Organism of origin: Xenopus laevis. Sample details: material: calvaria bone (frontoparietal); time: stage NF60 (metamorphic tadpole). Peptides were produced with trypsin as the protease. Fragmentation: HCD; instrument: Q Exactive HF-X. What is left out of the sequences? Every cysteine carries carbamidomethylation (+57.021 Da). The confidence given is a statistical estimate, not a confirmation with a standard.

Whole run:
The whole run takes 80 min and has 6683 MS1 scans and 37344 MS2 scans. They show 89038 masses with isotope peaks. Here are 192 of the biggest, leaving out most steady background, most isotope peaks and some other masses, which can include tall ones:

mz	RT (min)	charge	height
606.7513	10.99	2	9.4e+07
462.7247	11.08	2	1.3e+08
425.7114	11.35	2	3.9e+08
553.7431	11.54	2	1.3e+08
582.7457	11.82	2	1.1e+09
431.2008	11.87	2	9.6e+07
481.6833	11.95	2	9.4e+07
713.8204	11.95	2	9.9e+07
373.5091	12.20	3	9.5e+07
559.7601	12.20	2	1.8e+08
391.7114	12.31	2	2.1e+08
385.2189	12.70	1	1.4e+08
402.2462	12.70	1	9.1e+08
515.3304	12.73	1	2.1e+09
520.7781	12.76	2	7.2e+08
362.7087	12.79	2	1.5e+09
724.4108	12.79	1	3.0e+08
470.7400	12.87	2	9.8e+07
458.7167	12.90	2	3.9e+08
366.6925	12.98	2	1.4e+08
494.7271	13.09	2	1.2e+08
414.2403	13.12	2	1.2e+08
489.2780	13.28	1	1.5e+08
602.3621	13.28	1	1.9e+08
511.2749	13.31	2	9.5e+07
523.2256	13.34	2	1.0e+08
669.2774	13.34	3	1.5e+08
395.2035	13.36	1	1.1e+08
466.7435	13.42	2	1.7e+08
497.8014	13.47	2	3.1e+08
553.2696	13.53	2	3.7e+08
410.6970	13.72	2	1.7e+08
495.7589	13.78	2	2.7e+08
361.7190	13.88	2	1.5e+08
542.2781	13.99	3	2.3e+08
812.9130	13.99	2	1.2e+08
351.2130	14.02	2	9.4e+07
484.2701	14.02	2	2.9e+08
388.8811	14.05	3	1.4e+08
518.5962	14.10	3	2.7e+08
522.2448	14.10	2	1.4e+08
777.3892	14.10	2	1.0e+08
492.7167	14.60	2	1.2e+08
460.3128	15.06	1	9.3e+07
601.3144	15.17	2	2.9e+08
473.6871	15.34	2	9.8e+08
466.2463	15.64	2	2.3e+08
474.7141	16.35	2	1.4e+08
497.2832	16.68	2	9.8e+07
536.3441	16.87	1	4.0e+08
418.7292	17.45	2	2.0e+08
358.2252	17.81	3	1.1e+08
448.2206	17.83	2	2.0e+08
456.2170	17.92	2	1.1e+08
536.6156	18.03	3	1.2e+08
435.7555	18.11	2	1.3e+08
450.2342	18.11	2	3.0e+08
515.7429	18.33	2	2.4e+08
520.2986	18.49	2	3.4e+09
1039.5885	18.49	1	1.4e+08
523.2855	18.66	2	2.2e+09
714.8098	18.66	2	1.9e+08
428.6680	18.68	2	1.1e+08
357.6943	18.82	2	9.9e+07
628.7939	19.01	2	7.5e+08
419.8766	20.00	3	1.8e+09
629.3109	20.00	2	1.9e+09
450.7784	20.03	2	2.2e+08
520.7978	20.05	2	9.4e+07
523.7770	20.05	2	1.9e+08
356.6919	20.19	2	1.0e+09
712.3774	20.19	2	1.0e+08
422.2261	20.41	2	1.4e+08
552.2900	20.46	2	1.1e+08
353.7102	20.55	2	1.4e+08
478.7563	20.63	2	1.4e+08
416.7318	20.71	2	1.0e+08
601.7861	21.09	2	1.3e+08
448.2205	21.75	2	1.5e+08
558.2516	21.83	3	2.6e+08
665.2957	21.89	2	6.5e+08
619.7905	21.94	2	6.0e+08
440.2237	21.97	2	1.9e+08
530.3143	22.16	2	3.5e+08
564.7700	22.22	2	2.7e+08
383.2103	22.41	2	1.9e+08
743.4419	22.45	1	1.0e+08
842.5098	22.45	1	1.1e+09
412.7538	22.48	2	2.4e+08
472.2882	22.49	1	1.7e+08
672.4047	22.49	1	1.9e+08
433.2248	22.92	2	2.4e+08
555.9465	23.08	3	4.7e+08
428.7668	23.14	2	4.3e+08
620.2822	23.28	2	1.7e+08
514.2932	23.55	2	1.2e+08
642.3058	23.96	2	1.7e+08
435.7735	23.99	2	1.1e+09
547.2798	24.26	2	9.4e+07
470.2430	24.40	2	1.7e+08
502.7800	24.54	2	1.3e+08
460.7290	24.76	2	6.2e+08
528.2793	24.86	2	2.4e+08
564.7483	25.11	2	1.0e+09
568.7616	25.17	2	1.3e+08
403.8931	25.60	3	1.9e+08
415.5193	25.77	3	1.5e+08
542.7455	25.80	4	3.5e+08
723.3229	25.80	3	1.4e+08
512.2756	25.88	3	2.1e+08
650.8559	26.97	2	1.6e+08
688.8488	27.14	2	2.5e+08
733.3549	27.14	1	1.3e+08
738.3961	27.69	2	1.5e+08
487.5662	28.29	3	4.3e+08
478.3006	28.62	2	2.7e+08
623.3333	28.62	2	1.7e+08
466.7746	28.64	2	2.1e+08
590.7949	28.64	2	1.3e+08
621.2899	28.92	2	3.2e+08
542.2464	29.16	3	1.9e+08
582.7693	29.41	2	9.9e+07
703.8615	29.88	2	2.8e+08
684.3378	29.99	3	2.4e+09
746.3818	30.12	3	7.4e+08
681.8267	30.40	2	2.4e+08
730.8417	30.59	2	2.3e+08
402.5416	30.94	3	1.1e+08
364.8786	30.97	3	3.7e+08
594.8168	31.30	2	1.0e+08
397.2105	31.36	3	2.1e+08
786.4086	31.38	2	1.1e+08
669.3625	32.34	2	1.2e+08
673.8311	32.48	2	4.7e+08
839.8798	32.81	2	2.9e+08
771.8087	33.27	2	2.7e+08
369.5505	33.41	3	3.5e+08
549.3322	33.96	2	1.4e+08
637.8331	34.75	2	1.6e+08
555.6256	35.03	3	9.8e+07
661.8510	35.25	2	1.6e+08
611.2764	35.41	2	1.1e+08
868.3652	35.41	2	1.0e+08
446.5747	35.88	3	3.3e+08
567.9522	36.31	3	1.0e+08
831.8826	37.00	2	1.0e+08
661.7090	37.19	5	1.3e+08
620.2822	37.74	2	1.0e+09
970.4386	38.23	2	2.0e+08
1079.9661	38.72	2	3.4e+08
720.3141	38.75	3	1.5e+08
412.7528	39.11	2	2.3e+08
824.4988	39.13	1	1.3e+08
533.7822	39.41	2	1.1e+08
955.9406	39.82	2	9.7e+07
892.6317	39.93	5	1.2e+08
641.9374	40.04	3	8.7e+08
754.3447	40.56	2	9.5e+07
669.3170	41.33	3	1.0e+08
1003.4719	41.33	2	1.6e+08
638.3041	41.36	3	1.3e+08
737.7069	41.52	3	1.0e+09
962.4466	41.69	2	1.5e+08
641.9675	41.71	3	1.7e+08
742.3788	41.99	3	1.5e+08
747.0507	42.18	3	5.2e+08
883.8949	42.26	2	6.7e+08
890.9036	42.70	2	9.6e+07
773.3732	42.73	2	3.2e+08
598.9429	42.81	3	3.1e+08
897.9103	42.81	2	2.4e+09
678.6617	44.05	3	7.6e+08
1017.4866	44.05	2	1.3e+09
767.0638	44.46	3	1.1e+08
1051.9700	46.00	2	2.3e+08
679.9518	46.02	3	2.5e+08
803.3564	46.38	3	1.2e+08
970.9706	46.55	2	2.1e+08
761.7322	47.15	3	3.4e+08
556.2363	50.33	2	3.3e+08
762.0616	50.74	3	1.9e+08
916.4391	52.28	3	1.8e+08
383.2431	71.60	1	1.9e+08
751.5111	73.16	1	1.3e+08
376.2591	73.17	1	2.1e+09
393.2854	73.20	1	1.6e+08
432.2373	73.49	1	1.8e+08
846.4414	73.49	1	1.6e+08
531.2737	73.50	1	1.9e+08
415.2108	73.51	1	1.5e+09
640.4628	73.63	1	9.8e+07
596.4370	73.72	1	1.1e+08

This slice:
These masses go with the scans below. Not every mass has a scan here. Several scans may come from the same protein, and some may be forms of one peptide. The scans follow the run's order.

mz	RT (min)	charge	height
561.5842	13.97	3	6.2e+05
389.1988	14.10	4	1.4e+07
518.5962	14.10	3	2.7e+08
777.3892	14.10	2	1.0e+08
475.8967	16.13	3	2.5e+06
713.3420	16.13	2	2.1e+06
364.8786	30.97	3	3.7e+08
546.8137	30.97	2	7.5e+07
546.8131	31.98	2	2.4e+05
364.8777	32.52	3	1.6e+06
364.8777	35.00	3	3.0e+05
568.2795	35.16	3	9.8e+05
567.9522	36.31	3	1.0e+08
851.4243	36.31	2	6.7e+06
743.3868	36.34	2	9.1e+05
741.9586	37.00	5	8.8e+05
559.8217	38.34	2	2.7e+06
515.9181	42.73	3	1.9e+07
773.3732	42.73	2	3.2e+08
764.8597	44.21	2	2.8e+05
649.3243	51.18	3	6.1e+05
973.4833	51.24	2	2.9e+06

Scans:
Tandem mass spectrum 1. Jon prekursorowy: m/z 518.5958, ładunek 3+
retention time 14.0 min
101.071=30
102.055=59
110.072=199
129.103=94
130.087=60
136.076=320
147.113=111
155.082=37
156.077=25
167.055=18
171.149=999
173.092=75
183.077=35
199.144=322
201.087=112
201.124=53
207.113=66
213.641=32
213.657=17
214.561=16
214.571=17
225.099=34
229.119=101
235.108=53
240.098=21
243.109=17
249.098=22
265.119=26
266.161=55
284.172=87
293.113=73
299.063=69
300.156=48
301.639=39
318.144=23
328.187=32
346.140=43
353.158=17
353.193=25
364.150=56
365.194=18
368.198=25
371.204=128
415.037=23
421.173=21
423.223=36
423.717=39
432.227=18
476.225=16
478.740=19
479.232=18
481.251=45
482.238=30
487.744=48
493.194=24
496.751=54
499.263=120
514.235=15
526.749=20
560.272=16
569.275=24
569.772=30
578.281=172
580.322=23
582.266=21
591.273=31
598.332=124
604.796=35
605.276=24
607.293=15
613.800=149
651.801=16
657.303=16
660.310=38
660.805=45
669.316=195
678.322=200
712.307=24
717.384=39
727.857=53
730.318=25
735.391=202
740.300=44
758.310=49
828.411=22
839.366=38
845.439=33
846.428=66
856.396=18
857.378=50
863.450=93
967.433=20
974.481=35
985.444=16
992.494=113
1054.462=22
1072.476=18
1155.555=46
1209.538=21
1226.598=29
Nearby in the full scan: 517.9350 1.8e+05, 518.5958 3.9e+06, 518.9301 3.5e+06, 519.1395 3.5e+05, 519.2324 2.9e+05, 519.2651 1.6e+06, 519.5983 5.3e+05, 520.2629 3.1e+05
Fragment ions: 147.113: y1 +K; 284.172: y2 +H; 371.204: y3 +S; 499.263: y4 +Q; 598.332: y5 +V; 735.391: y6 +H; 368.198: y6++; 863.450: y7 +Q; 432.227: y7++; 992.494: y8 +E; 496.751: y8++; 1155.555: y9 +Y; 578.281: y9++; 1226.598: y10 +A; 613.800: y10++; 678.322: y11++ +E; 727.857: y12++ +V; 199.144: b2 +VV; 328.187: b3 +E; 129.103: y1-H2O; 130.087: y1-NH3; 266.161: y2-H2O; 353.193: y3-H2O; 481.251: y4-H2O; 482.238: y4-NH3; 580.322: y5-H2O; 717.384: y6-H2O; 845.439: y7-H2O; 846.428: y7-NH3; 423.223: y7-H2O++; 423.717: y7-NH3++; 974.481: y8-H2O; 487.744: y8-H2O++; 569.275: y9-H2O++; 569.772: y9-NH3++; 604.796: y10-H2O++; 669.316: y11-H2O++; 171.149: a2; 173.092: EA-CO internal; 183.077: EA-H2O internal; 201.087: EA internal; 201.124: VE-CO internal; 207.113: AY-CO internal; 225.099: SH internal; 229.119: VE internal; 235.108: AY internal; 265.119: YE-CO internal; 293.113: YE internal; 300.156: VEA internal; 346.140: EAY-H2O internal; 353.158: QSH internal; 364.150: EAY internal; 365.194: QHV internal; 421.173: YEQ internal; 493.194: EAYE internal; 101.071: immonium Q; 102.055: immonium E; 110.072: immonium H; 136.076: immonium Y
Proposed sequence: VVEAYEQHVQSHK - very strong, 99%
From: Fetuin-B (hrg.L, A0A1L8G9Z5)

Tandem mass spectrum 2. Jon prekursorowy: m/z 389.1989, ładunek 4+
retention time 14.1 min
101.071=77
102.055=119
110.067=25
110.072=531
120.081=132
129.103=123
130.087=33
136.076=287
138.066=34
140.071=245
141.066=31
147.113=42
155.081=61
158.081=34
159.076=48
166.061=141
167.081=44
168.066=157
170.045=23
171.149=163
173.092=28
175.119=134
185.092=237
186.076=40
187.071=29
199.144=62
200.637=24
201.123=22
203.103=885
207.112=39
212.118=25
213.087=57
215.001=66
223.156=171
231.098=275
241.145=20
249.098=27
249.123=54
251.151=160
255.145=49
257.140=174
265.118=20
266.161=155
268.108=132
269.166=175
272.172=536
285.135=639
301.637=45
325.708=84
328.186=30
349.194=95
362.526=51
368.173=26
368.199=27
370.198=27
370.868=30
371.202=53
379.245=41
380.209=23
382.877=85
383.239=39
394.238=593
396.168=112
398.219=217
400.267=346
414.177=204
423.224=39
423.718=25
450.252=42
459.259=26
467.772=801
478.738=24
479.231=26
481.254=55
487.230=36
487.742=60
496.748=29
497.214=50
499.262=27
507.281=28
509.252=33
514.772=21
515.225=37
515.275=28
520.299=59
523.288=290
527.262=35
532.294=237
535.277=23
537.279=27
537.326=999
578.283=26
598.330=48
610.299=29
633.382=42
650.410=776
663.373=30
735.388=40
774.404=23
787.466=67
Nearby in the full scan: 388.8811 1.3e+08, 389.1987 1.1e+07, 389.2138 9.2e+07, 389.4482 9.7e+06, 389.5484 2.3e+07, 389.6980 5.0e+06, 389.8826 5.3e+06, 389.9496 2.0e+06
Same neutral mass as scan 1, in a different charge state and at about the same time. Recurring here: scan 1's y1, y3, y4, y5, y6, y6++, y8++ and y9++.
Fragment ions: 147.113: y1 +K; 371.202: y3 +SH; 499.262: y4 +Q; 598.330: y5 +V; 735.388: y6 +H; 368.199: y6++; 496.748: y8++ +EQ; 578.283: y9++ +Y; 199.144: b2 +VV; 328.186: b3 +E; 129.103: y1-H2O; 130.087: y1-NH3; 266.161: y2-H2O; 481.254: y4-H2O; 423.224: y7-H2O++; 423.718: y7-NH3++; 487.742: y8-H2O++; 171.149: a2; 101.071: immonium Q; 102.055: immonium E; 110.072: immonium H; 136.076: immonium Y
Proposed sequence: VVEAYEQHVQSHK - strong, 90%
From: Fetuin-B (hrg.L, A0A1L8G9Z5)
Probably co-isolated: TEFHIHKPR (3+), giving 175.119: y1; 231.098: b2; 272.172: y2; 400.267: y3; 515.225: b4; 537.326: y4; 650.410: y5; 787.466: y6

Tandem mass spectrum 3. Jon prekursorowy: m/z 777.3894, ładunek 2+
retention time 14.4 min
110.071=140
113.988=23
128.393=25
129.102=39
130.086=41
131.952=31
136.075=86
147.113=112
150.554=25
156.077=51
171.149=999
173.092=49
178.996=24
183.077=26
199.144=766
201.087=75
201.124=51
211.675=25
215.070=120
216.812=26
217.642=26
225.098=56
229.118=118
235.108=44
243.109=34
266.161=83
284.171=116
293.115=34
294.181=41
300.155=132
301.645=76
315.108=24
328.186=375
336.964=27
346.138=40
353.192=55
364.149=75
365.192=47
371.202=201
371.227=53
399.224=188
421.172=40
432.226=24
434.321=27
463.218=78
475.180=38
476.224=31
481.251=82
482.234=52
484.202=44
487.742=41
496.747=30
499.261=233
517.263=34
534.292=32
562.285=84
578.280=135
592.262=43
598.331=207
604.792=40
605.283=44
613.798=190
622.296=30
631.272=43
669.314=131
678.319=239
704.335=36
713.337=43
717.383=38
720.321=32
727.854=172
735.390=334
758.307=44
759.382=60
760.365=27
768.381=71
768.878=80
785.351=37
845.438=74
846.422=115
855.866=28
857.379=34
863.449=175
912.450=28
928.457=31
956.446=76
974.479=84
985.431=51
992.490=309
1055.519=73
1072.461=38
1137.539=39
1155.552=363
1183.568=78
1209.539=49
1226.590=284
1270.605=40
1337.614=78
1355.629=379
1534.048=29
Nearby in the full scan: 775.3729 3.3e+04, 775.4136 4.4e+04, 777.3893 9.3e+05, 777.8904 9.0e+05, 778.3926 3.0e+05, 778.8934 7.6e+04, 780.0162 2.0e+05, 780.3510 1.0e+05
Same neutral mass as scan 1, in a different charge state and at about the same time. The peaks in common include scan 1's y8, y8++, y9, y9++, y10, y10++, y11++ and y12++.
Fragment ions: 147.113: y1 +K; 284.171: y2 +H; 371.202: y3 +S; 499.261: y4 +Q; 598.331: y5 +V; 735.390: y6 +H; 863.449: y7 +Q; 432.226: y7++; 992.490: y8 +E; 496.747: y8++; 1155.552: y9 +Y; 578.280: y9++; 1226.590: y10 +A; 613.798: y10++; 1355.629: y11 +E; 678.319: y11++; 727.854: y12++ +V; 199.144: b2 +VV; 328.186: b3 +E; 399.224: b4 +A; 562.285: b5 +Y; 956.446: b8 +EQH; 1055.519: b9 +V; 1183.568: b10 +Q; 1270.605: b11 +S; 704.335: b12++ +H; 129.102: y1-H2O; 130.086: y1-NH3; 266.161: y2-H2O; 353.192: y3-H2O; 481.251: y4-H2O; 482.234: y4-NH3; 717.383: y6-H2O; 845.438: y7-H2O; 846.422: y7-NH3; 974.479: y8-H2O; 487.742: y8-H2O++; 1137.539: y9-H2O; 604.792: y10-H2O++; 605.283: y10-NH3++; 1337.614: y11-H2O; 669.314: y11-H2O++; 171.149: a2; 371.227: a4; 534.292: a5; 928.457: a8; 768.381: precursor-H2O++; 768.878: precursor-NH3++; 173.092: EA-CO internal; 183.077: EA-H2O internal; 201.087: EA internal; 201.124: VE-CO internal; 225.098: SH internal; 229.118: VE internal; 235.108: AY internal; 293.115: YE internal; 300.155: VEA internal; 346.138: EAY-H2O internal; 364.149: EAY internal; 365.192: QHV internal; 421.172: YEQ internal; 463.218: VEAY internal; 110.071: immonium H; 136.075: immonium Y
Proposed sequence: VVEAYEQHVQSHK - very strong, 99%
From: Fetuin-B (hrg.L, A0A1L8G9Z5)

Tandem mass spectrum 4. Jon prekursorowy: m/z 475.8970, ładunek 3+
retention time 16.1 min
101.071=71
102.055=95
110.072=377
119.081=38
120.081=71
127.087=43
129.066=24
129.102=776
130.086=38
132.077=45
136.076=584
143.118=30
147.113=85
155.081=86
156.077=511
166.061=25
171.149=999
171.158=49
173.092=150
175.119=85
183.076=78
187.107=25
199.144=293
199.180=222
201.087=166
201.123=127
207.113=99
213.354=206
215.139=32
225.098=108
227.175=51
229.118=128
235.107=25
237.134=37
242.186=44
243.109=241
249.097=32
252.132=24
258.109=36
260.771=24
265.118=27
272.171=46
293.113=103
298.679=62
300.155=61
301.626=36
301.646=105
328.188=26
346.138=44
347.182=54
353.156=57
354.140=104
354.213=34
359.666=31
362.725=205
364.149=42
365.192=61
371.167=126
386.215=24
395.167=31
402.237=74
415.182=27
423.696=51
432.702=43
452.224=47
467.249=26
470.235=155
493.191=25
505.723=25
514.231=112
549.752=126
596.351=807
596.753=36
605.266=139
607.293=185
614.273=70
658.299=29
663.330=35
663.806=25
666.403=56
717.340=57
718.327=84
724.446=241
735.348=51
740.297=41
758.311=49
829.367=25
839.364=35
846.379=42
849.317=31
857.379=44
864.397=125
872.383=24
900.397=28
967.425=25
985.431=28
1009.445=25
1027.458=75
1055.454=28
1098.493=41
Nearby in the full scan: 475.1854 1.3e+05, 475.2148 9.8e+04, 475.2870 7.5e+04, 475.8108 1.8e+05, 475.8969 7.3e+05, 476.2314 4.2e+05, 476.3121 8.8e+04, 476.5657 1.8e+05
Relative to scan 3, the neutral mass is about 128.10 Da lighter. Recurring here: scan 3's b2 and b3. Moved by the same mass: that scan's y2 to 156.077 (y1 here), y3 to 243.109 (y2 here), y4 to 371.167 (y3 here), y5 to 470.235 (y4 here), y6 to 607.293 (y5 here).
Fragment ions: 156.077: y1 +H; 243.109: y2 +S; 371.167: y3 +Q; 470.235: y4 +V; 607.293: y5 +H; 735.348: y6 +Q; 864.397: y7 +E; 432.702: y7++; 1027.458: y8 +Y; 514.231: y8++; 1098.493: y9 +A; 549.752: y9++; 614.273: y10++ +E; 663.806: y11++ +V; 199.144: b2 +VV; 328.188: b3 +E; 225.098: y2-H2O; 353.156: y3-H2O; 354.140: y3-NH3; 452.224: y4-H2O; 717.340: y6-H2O; 718.327: y6-NH3; 359.666: y6-NH3++; 846.379: y7-H2O; 423.696: y7-H2O++; 1009.445: y8-H2O; 505.723: y8-NH3++; 605.266: y10-H2O++; 171.149: a2; 173.092: EA-CO internal; 183.076: EA-H2O internal; 201.087: EA internal; 201.123: VE-CO internal; 207.113: AY-CO internal; 229.118: VE internal; 235.107: AY internal; 237.134: HV internal; 258.109: EQ internal; 265.118: YE-CO internal; 293.113: YE internal; 300.155: VEA internal; 346.138: EAY-H2O internal; 364.149: EAY internal; 365.192: QHV internal; 395.167: EQH internal; 493.191: EAYE internal; 101.071: immonium Q; 102.055: immonium E; 110.072: immonium H; 136.076: immonium Y
Proposed sequence: VVEAYEQHVQSH - very strong, 99%
From: Fetuin-B (hrg.L, A0A1L8G9Z5)

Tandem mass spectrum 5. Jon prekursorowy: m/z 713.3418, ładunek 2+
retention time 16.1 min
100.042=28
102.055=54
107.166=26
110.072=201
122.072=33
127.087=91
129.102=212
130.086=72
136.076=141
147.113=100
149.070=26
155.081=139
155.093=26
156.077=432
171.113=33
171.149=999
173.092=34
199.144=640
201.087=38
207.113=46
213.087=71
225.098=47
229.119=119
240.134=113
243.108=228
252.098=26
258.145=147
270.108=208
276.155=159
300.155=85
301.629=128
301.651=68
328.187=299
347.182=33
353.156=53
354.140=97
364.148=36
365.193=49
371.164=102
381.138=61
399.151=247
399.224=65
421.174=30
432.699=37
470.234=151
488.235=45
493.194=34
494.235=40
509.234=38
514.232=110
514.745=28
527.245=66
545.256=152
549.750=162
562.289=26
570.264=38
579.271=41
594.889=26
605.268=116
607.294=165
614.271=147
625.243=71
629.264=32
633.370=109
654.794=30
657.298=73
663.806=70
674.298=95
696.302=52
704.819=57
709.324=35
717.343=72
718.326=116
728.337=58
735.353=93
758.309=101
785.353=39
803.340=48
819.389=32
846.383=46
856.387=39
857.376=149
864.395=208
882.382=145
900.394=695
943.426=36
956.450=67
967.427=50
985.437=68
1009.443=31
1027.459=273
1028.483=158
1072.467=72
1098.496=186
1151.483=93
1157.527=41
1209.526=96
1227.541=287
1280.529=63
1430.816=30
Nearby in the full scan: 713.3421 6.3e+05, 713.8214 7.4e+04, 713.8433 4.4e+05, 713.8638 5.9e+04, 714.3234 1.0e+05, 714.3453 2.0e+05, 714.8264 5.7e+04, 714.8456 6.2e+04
Same neutral mass as scan 4, at another charge and at about the same time. Shared peaks include scan 4's y7, y7++, y8, y8++, y9, y9++, y10++ and y11++.
Fragment ions: 156.077: y1 +H; 243.108: y2 +S; 371.164: y3 +Q; 470.234: y4 +V; 607.294: y5 +H; 735.353: y6 +Q; 864.395: y7 +E; 432.699: y7++; 1027.459: y8 +Y; 514.232: y8++; 1098.496: y9 +A; 549.750: y9++; 1227.541: y10 +E; 614.271: y10++; 663.806: y11++ +V; 199.144: b2 +VV; 328.187: b3 +E; 399.224: b4 +A; 562.289: b5 +Y; 819.389: b7 +EQ; 956.450: b8 +H; 225.098: y2-H2O; 353.156: y3-H2O; 354.140: y3-NH3; 717.343: y6-H2O; 718.326: y6-NH3; 846.383: y7-H2O; 1009.443: y8-H2O; 1209.526: y10-H2O; 605.268: y10-H2O++; 171.149: a2; 173.092: EA-CO internal; 201.087: EA internal; 229.119: VE internal; 300.155: VEA internal; 364.148: EAY internal; 365.193: QHV internal; 421.174: YEQ internal; 493.194: EAYE internal; 494.235: EQHV internal; 102.055: immonium E; 110.072: immonium H; 136.076: immonium Y
Proposed sequence: VVEAYEQHVQSH - very strong, 99%
From: Fetuin-B (hrg.L, A0A1L8G9Z5)

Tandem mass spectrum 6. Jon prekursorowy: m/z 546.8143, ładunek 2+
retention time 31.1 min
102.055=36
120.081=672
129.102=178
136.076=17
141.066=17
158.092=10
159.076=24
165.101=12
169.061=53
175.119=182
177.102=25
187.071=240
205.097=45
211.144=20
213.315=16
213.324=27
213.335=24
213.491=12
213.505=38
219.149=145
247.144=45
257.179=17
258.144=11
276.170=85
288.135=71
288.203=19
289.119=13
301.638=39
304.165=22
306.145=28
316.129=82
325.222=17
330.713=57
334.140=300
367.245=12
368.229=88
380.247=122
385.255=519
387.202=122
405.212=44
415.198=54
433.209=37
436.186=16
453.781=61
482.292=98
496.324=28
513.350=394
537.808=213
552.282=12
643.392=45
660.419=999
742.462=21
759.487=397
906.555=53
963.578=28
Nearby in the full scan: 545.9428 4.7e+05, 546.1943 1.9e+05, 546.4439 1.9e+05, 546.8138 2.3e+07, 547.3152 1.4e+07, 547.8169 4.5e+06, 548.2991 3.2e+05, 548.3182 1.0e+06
Fragment ions: 175.119: y1 +R; 288.203: y2 +L; 385.255: y3 +P; 513.350: y4 +K; 257.179: y4++; 660.419: y5 +F; 330.713: y5++; 759.487: y6 +V; 380.247: y6++; 906.555: y7 +F; 453.781: y7++; 963.578: y8 +G; 482.292: y8++; 187.071: b2 +EG; 334.140: b3 +F; 433.209: b4 +V; 158.092: y1-NH3; 367.245: y3-H2O; 368.229: y3-NH3; 496.324: y4-NH3; 643.392: y5-NH3; 742.462: y6-NH3; 169.061: b2-H2O; 316.129: b3-H2O; 415.198: b4-H2O; 102.055: a1; 159.076: a2; 306.145: a3; 405.212: a4; 537.808: precursor-H2O++; 177.102: GF-CO internal; 205.097: GF internal; 211.144: PL internal; 219.149: FV-CO internal; 247.144: FV internal; 276.170: FK internal; 304.165: GFV internal; 120.081: immonium F
Proposed sequence: EGFVFKPLR - very strong, 99%
From: Fetuin-B (hrg.L, A0A1L8G9Z5)

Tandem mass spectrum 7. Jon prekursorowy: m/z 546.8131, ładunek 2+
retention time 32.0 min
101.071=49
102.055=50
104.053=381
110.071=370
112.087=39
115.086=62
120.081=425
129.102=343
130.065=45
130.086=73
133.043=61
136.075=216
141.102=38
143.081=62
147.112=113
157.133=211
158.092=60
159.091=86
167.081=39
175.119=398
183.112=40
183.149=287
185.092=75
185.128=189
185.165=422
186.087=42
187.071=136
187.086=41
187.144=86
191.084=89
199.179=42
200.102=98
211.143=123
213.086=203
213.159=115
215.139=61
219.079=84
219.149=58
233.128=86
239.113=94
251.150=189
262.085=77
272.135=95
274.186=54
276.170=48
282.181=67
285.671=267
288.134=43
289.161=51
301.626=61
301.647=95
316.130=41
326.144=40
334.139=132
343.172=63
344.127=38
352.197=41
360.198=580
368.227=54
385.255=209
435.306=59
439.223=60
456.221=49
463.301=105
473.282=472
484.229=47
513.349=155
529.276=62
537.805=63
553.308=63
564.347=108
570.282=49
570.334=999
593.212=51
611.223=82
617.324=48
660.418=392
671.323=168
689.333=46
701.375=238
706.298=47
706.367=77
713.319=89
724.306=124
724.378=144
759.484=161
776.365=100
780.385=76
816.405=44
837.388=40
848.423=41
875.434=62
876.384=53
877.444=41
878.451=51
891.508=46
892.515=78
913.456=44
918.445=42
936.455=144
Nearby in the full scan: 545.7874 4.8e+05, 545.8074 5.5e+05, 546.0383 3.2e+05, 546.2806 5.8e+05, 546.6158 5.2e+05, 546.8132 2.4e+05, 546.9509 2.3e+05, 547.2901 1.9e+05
The same precursor as scan 6. Shared peaks include scan 6's b2, b3, y1, y3, y4, y5 and y6.
Fragment ions: 175.119: y1 +R; 385.255: y3 +PL; 513.349: y4 +K; 660.418: y5 +F; 759.484: y6 +V; 187.071: b2 +EG; 334.139: b3 +F; 158.092: y1-NH3; 368.227: y3-NH3; 316.130: b3-H2O; 102.055: a1; 537.805: precursor-H2O++; 112.087: immonium R-NH3; 120.081: immonium F
Proposed sequence: EGFVFKPLR - very strong, 99%
From: Fetuin-B (hrg.L, A0A1L8G9Z5)

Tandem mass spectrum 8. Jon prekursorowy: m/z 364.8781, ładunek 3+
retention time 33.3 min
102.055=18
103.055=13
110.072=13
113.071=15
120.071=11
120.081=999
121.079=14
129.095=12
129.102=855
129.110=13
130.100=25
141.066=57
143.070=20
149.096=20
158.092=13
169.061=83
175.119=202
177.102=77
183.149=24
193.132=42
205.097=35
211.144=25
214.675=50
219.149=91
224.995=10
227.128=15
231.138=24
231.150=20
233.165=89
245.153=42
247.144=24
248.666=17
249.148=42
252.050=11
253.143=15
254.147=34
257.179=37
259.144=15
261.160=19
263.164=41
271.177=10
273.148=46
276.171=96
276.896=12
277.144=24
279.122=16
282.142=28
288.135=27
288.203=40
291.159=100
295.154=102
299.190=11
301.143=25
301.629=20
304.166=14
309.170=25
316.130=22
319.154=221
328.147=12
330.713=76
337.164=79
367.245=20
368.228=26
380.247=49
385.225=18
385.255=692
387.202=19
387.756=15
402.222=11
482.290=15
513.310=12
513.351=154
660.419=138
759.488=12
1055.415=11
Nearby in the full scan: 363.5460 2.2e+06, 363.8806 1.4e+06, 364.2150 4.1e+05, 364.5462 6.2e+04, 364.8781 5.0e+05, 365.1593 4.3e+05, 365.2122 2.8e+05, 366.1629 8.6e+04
The same neutral mass as scan 7, in a different charge state. Recurring here: scan 7's y1, y3, y4, y5 and y6.
Fragment ions: 175.119: y1 +R; 288.203: y2 +L; 385.255: y3 +P; 193.132: y3++; 513.351: y4 +K; 257.179: y4++; 660.419: y5 +F; 330.713: y5++; 759.488: y6 +V; 380.247: y6++; 482.290: y8++ +GF; 158.092: y1-NH3; 271.177: y2-NH3; 367.245: y3-H2O; 368.228: y3-NH3; 248.666: y4-NH3++; 169.061: b2-H2O; 316.130: b3-H2O; 102.055: a1; 177.102: GF-CO internal; 183.149: PL-CO internal; 205.097: GF internal; 211.144: PL internal; 219.149: FV-CO internal; 247.144: FV internal; 276.171: FK internal; 304.166: GFV internal; 120.081: immonium F
Proposed sequence: EGFVFKPLR - very strong, 99%
From: Fetuin-B (hrg.L, A0A1L8G9Z5)

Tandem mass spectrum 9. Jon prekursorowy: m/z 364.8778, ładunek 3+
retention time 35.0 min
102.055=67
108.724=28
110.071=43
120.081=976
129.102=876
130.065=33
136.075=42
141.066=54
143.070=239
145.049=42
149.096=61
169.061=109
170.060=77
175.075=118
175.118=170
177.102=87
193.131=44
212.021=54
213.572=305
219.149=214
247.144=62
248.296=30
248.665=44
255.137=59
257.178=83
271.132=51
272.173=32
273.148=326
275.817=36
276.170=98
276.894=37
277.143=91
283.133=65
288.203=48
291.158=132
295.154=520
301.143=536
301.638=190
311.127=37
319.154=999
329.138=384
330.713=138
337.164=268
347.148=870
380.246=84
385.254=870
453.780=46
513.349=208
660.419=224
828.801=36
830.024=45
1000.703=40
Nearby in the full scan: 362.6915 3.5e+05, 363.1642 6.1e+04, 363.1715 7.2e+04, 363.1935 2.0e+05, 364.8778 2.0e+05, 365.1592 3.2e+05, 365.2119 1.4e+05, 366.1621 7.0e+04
Same neutral mass as scan 7, in a different charge state, but 3 min later. Recurring here: scan 7's y1, y3, y4 and y5.
Fragment ions: 175.118: y1 +R; 288.203: y2 +L; 385.254: y3 +P; 193.131: y3++; 513.349: y4 +K; 257.178: y4++; 660.419: y5 +F; 330.713: y5++; 380.246: y6++ +V; 453.780: y7++ +F; 248.665: y4-NH3++; 169.061: b2-H2O; 102.055: a1; 120.081: immonium F
Proposed sequence: EGFVFKPLR - very strong, 99%
From: Fetuin-B (hrg.L, A0A1L8G9Z5)

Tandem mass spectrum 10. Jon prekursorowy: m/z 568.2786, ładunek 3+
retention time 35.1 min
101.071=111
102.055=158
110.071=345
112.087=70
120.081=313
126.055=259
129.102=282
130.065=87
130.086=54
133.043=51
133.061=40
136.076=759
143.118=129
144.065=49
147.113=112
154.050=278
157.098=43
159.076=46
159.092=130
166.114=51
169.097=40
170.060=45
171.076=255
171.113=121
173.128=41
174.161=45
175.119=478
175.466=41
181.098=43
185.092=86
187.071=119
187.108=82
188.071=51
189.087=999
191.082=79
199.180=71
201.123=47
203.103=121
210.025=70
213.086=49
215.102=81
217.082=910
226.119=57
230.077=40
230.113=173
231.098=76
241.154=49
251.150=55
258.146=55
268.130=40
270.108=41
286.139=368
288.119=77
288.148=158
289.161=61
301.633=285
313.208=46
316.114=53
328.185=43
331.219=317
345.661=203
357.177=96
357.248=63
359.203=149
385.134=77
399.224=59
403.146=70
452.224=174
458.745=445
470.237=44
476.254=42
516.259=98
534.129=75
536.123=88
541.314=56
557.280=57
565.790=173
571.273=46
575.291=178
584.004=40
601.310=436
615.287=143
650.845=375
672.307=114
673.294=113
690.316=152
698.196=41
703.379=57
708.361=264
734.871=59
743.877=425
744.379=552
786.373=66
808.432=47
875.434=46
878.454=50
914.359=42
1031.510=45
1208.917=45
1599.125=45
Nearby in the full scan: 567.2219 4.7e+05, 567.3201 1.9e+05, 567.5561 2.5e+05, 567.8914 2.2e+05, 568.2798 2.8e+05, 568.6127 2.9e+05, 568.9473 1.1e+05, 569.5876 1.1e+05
Fragment ions: 175.119: y1 +R; 331.219: y2 +R; 166.114: y2++; 575.291: y4 +ED; 288.148: y4++; 690.316: y5 +N(deam); 345.661: y5++; 458.745: y7++ +LI; 1031.510: y8 +D; 516.259: y8++; 565.790: y9++ +V; 601.310: y10++ +A; 650.845: y11++ +V; 708.361: y12++ +D; 743.877: y13++ +A; 217.082: b2 +SE; 288.119: b3 +A; 403.146: b4 +D; 313.208: y2-H2O; 557.280: y4-H2O; 673.294: y5-NH3; 786.373: y6-NH3; 734.871: y13-H2O++; 270.108: b3-H2O; 385.134: b4-H2O; 189.087: a2; 143.118: VA-CO internal; 159.076: AD-CO internal; 171.113: VA internal; 187.071: AD internal; 187.108: DV-CO internal; 215.102: DV internal; 286.139: ADV internal; 316.114: EAD internal; 328.185: VDL internal; 357.177: ADVA internal; 399.224: AVDL internal; 102.055: immonium E; 112.087: immonium R-NH3; 744.379: y13++ iso1
Proposed sequence: SEADVAVDLIN(deam)EDRR - very strong, 99%
From: Fetuin-B (hrg.L, A0A1L8G9Z5)

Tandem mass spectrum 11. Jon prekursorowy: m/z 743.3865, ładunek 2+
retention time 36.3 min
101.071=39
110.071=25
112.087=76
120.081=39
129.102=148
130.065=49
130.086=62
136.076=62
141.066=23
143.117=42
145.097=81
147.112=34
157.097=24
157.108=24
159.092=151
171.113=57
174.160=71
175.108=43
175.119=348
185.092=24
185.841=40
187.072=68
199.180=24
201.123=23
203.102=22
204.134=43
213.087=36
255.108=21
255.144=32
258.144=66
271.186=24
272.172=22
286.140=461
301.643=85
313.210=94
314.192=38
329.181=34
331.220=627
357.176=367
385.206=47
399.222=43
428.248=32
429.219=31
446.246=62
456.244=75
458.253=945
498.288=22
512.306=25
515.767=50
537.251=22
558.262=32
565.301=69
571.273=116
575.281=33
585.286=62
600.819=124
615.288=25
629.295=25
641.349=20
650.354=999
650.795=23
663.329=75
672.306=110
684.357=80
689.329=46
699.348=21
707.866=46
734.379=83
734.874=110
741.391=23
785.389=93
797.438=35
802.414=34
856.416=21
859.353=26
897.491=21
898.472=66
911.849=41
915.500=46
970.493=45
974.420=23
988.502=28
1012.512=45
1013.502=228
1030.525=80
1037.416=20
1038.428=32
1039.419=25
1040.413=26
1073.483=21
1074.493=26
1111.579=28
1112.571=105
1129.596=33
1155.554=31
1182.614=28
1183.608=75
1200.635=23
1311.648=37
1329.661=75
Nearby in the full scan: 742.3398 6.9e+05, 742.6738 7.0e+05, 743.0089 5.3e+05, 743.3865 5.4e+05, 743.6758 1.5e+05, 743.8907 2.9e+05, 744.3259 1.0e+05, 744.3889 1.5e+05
Fragment ions: 175.119: y1 +R; 331.220: y2 +R; 446.246: y3 +D; 689.329: y5 +NE; 802.414: y6 +I; 915.500: y7 +L; 458.253: y7++; 1030.525: y8 +D; 515.767: y8++; 1129.596: y9 +V; 565.301: y9++; 1200.635: y10 +A; 600.819: y10++; 650.354: y11++ +V; 707.866: y12++ +D; 187.072: b2 +AD; 286.140: b3 +V; 357.176: b4 +A; 456.244: b5 +V; 571.273: b6 +D; 684.357: b7 +L; 797.438: b8 +I; 1155.554: b11 +NED; 1311.648: b12 +R; 157.108: y1-H2O; 313.210: y2-H2O; 314.192: y2-NH3; 429.219: y3-NH3; 558.262: y4-NH3; 672.306: y5-NH3; 785.389: y6-NH3; 897.491: y7-H2O; 898.472: y7-NH3; 1012.512: y8-H2O; 1013.502: y8-NH3; 1111.579: y9-H2O; 1112.571: y9-NH3; 1182.614: y10-H2O; 1183.608: y10-NH3; 641.349: y11-H2O++; 699.348: y12-NH3++; 258.144: a3; 329.181: a4; 428.248: a5; 734.379: precursor-H2O++; 734.874: precursor-NH3++; 143.117: VA-CO internal; 171.113: VA internal; 385.206: DVAV internal; 399.222: AVDL internal; 112.087: immonium R-NH3
Proposed sequence: ADVAVDLINEDRR - very strong, 99%
From: Fetuin-B (hrg.L, A0A1L8G9Z5)

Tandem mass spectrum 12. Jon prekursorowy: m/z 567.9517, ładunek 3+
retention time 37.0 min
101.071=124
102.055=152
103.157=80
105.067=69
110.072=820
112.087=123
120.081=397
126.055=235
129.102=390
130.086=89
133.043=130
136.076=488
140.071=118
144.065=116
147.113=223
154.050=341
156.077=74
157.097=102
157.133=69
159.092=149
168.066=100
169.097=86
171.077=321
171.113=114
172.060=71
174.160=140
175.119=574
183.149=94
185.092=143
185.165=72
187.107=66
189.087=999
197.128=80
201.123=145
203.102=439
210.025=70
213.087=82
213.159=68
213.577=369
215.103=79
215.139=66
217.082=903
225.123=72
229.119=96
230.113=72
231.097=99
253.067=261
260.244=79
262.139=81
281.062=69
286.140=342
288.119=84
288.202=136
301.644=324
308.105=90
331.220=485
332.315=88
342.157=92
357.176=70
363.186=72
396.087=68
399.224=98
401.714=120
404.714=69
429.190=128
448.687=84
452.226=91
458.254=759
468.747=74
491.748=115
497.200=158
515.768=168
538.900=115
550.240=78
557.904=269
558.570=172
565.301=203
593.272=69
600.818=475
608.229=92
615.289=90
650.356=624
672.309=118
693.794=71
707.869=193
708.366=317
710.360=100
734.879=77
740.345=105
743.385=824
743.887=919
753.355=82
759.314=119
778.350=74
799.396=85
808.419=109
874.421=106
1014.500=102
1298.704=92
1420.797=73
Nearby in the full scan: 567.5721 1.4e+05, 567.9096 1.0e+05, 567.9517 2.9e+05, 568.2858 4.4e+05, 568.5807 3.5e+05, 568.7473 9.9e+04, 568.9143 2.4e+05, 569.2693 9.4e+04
Relative to scan 10, the neutral mass is about 0.98 Da lighter. The peaks in common include scan 10's b2, b3, y1 and y2. Shifted by that mass, divided by the ion's charge: scan 10's y7++ to 458.254, y8++ to 515.768, y9++ to 565.301, y10++ to 600.818, y11++ to 650.356.
Fragment ions: 175.119: y1 +R; 331.220: y2 +R; 401.714: y6++; 458.254: y7++ +L; 515.768: y8++ +D; 565.301: y9++ +V; 600.818: y10++ +A; 650.356: y11++ +V; 707.869: y12++ +D; 743.385: y13++ +A; 217.082: b2 +SE; 288.119: b3 +A; 734.879: y13-NH3++; 799.396: y14-NH3++; 189.087: a2; 286.140: ADV internal; 357.176: INE internal; 399.224: AVDL internal; 102.055: immonium E; 112.087: immonium R-NH3; 708.366: y12++ iso1; 743.887: y13++ iso1
Proposed sequence: SEADVAVDLINEDRR - very strong, 99%
From: Fetuin-B (hrg.L, A0A1L8G9Z5)

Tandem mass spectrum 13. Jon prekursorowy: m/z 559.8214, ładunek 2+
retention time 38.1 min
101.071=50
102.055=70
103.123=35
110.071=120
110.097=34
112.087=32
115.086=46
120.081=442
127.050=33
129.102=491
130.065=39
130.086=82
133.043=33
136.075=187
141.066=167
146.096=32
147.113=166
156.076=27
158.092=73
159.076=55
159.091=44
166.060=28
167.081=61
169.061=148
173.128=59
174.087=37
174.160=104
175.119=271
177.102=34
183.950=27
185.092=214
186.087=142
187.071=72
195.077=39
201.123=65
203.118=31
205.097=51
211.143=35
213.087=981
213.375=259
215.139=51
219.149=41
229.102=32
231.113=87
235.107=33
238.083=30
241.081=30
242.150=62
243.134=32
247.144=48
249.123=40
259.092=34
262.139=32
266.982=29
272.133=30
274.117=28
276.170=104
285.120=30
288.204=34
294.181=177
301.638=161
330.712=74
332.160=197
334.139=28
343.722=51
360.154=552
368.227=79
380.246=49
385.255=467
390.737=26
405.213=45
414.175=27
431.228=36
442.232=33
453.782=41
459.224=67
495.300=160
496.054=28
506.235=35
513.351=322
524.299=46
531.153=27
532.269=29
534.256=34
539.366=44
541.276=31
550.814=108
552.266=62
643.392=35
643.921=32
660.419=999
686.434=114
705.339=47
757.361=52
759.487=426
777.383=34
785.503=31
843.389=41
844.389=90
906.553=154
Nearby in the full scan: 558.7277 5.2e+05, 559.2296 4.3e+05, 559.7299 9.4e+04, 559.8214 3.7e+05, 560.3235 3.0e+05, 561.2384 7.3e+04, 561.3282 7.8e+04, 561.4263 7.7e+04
Against scan 6, this peptide measures about 26.01 Da heavier. Recurring here: scan 6's y3, y4, y5, y5++, y6, y6++, y7 and y7++. Moved by the same mass: that scan's b2 to 213.087, b3 to 360.154, b4 to 459.224.
Fragment ions: 175.119: y1 +R; 288.204: y2 +L; 385.255: y3 +P; 513.351: y4 +K; 660.419: y5 +F; 330.712: y5++; 759.487: y6 +V; 380.246: y6++; 906.553: y7 +F; 453.782: y7++; 213.087: b2 +(+26)-EG; 360.154: b3 +F; 459.224: b4 +V; 158.092: y1-NH3; 368.227: y3-NH3; 643.392: y5-NH3; 195.077: b2-H2O; 185.092: a2; 332.160: a3; 431.228: a4; 550.814: precursor-H2O++; 177.102: GF-CO internal; 205.097: GF internal; 211.143: PL internal; 219.149: FV-CO internal; 247.144: FV internal; 276.170: FK internal; 102.055: immonium E; 112.087: immonium R-NH3; 120.081: immonium F
Proposed sequence: (+26)-EGFVFKPLR - moderate, 65%
From: Fetuin-B (hrg.L, A0A1L8G9Z5), if the peptide is right

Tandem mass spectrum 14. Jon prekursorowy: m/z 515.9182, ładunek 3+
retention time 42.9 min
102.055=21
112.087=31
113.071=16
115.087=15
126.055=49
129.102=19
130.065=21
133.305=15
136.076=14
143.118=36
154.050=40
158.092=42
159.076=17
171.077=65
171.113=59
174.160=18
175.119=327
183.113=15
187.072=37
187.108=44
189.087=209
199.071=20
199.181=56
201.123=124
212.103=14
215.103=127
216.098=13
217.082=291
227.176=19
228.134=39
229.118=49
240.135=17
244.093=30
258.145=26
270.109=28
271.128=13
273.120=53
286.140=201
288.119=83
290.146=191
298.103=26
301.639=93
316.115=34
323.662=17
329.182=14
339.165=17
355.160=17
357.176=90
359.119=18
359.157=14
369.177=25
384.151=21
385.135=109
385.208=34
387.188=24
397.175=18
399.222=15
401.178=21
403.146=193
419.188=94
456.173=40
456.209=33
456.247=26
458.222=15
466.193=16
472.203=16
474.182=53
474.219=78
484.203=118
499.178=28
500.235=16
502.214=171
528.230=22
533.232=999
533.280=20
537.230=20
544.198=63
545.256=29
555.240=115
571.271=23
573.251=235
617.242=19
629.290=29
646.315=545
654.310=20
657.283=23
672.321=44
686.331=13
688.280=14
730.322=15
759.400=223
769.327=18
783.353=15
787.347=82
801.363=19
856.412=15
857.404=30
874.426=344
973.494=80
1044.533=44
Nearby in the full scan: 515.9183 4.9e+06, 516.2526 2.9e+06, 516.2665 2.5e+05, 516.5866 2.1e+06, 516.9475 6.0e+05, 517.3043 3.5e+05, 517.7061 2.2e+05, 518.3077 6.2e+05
Relative to scan 12, this peptide measures about 156.10 Da lighter. Shared peaks include scan 12's b2, b3 and y1. Shifted by that mass, divided by the ion's charge: that scan's y6++ to 323.662 (y5++ here).
Fragment ions: 175.119: y1 +R; 290.146: y2 +D; 419.188: y3 +E; 533.232: y4 +N; 646.315: y5 +I; 323.662: y5++; 759.400: y6 +L; 874.426: y7 +D; 973.494: y8 +V; 1044.533: y9 +A; 217.082: b2 +SE; 288.119: b3 +A; 403.146: b4 +D; 502.214: b5 +V; 573.251: b6 +A; 672.321: b7 +V; 787.347: b8 +D; 158.092: y1-NH3; 273.120: y2-NH3; 401.178: y3-H2O; 629.290: y5-NH3; 856.412: y7-H2O; 857.404: y7-NH3; 199.071: b2-H2O; 270.109: b3-H2O; 385.135: b4-H2O; 484.203: b5-H2O; 555.240: b6-H2O; 654.310: b7-H2O; 189.087: a2; 474.219: a5; 545.256: a6; 143.118: VA-CO internal; 159.076: AD-CO internal; 171.113: VA internal; 187.072: AD internal; 187.108: DV-CO internal; 199.181: LI-CO internal; 201.123: DL-CO internal; 215.103: DV internal; 216.098: NE-CO internal; 227.176: LI internal; 228.134: IN internal; 229.118: DL internal; 244.093: NE internal; 286.140: ADV internal; 298.103: EAD-H2O internal; 316.115: EAD internal; 339.165: INE-H2O internal; 357.176: INE internal; 359.119: NED internal; 385.208: DVAV internal; 399.222: AVDL internal; 456.247: DLIN internal; 472.203: INED internal; 102.055: immonium E; 112.087: immonium R-NH3
Proposed sequence: SEADVAVDLINEDR - very strong, 99%
From: Fetuin-B (hrg.L, A0A1L8G9Z5)

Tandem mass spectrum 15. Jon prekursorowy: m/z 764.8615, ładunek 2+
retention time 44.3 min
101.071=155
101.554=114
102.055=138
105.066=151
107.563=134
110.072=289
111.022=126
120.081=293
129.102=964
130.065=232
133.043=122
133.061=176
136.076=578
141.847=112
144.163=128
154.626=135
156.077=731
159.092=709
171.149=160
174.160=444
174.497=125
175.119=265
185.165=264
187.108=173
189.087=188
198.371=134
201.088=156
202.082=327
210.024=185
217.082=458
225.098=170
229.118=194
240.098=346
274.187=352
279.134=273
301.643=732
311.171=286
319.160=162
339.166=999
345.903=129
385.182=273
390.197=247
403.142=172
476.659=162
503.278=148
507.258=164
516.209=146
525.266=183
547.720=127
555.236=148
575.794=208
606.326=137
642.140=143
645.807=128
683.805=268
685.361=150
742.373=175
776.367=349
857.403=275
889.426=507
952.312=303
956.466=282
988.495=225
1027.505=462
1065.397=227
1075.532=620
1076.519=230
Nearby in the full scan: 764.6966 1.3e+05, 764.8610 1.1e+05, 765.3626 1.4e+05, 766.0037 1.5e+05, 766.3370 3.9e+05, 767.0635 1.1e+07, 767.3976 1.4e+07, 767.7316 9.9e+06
Fragment ions: 175.119: y1 +R; 516.209: y4 +N(-nh3)ED; 742.373: y6 +LI; 857.403: y7 +D; 956.466: y8 +V; 1027.505: y9 +A; 217.082: b2 +SE; 403.142: b4 +AD; 555.236: b6-H2O; 189.087: a2; 102.055: immonium E
Proposed sequence: SEADVAVDLIN(-nh3)EDR - weak, 40%
From: Fetuin-B (hrg.L, A0A1L8G9Z5), if the peptide is right

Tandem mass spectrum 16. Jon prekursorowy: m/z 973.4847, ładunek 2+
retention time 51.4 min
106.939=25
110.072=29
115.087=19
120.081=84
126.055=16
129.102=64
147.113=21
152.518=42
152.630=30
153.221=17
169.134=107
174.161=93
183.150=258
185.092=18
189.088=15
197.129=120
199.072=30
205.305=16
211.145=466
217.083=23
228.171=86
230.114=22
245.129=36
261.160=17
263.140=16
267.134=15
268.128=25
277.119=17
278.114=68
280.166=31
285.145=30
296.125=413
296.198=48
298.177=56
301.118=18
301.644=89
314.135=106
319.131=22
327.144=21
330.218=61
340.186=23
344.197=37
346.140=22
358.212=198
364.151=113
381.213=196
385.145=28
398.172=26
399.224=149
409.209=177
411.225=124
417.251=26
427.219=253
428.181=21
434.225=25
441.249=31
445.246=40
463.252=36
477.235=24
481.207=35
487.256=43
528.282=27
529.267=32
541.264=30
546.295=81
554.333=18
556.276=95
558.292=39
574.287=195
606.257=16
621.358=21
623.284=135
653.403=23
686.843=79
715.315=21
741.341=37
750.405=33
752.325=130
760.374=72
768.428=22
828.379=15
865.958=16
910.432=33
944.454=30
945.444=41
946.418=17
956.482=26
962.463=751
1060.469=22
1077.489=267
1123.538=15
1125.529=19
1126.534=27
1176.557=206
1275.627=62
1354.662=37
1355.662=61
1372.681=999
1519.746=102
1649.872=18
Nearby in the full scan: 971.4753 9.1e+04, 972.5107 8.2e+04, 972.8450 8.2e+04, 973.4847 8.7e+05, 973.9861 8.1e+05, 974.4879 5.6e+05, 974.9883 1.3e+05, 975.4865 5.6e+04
Fragment ions: 147.113: y1 +K; 463.252: y4 +NTT; 623.284: y5 +C; 752.325: y6 +E; 962.463: y8 +PI; 1077.489: y9 +D; 1176.557: y10 +V; 1275.627: y11 +V; 1372.681: y12 +P; 686.843: y12++; 1519.746: y13 +F; 760.374: y13++; 217.083: b2 +ES; 314.135: b3 +P; 427.219: b4 +L; 574.287: b5 +F; 129.102: y1-H2O; 445.246: y4-H2O; 606.257: y5-NH3; 944.454: y8-H2O; 945.444: y8-NH3; 1060.469: y9-NH3; 1354.662: y12-H2O; 1355.662: y12-NH3; 199.072: b2-H2O; 296.125: b3-H2O; 409.209: b4-H2O; 556.276: b5-H2O; 189.088: a2; 399.224: a4; 546.295: a5; 169.134: PV-CO internal; 183.150: PL-CO internal; 185.092: SP internal; 197.129: PV internal; 211.145: PL internal; 245.129: FP internal; 261.160: LF internal; 280.166: SPL-H2O internal; 296.198: PVV internal; 298.177: SPL internal; 340.186: PIE internal; 344.197: FPV internal; 358.212: PLF internal; 411.225: PVVD internal; 554.333: PLFPV internal; 621.358: PVVDPI internal; 653.403: PLFPVV internal; 120.081: immonium F
Proposed sequence: ESPLFPVVDPIECNTTK - very strong, 99%
From: Fetuin-B (hrg.L, A0A1L8G9Z5)

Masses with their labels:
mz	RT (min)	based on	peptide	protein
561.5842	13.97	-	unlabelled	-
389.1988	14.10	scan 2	VVEAYEQHVQSHK	hrg.L
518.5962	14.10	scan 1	VVEAYEQHVQSHK	hrg.L
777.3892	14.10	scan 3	VVEAYEQHVQSHK	hrg.L
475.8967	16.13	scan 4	VVEAYEQHVQSH	hrg.L
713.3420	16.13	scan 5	VVEAYEQHVQSH	hrg.L
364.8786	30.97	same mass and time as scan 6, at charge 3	EGFVFKPLR	hrg.L
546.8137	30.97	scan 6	EGFVFKPLR	hrg.L
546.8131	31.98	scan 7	EGFVFKPLR	hrg.L
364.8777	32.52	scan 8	EGFVFKPLR	hrg.L
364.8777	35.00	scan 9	EGFVFKPLR	hrg.L
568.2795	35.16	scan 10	SEADVAVDLIN(deam)EDRR	hrg.L
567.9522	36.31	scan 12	SEADVAVDLINEDRR	hrg.L
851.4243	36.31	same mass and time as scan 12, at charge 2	SEADVAVDLINEDRR	hrg.L
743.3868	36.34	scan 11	ADVAVDLINEDRR	hrg.L
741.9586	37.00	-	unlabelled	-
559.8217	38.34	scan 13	(+26)-EGFVFKPLR (uncertain)	hrg.L, if the peptide is right
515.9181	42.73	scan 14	SEADVAVDLINEDR	hrg.L
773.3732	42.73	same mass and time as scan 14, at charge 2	SEADVAVDLINEDR	hrg.L
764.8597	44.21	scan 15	SEADVAVDLIN(-nh3)EDR (only a guess)	hrg.L, if the peptide is right
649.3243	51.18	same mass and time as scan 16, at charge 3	ESPLFPVVDPIECNTTK	hrg.L
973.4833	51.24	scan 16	ESPLFPVVDPIECNTTK	hrg.L

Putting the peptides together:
- Scans 1, 2, 3, 4, 5, 6, 7, 8, 9, 10, 11, 12, 14 and 16: 7 peptides of Fetuin-B (hrg.L, A0A1L8G9Z5). These scans cover residues 19-72 of its 454 residues. Scans 13 and 15 may belong here too.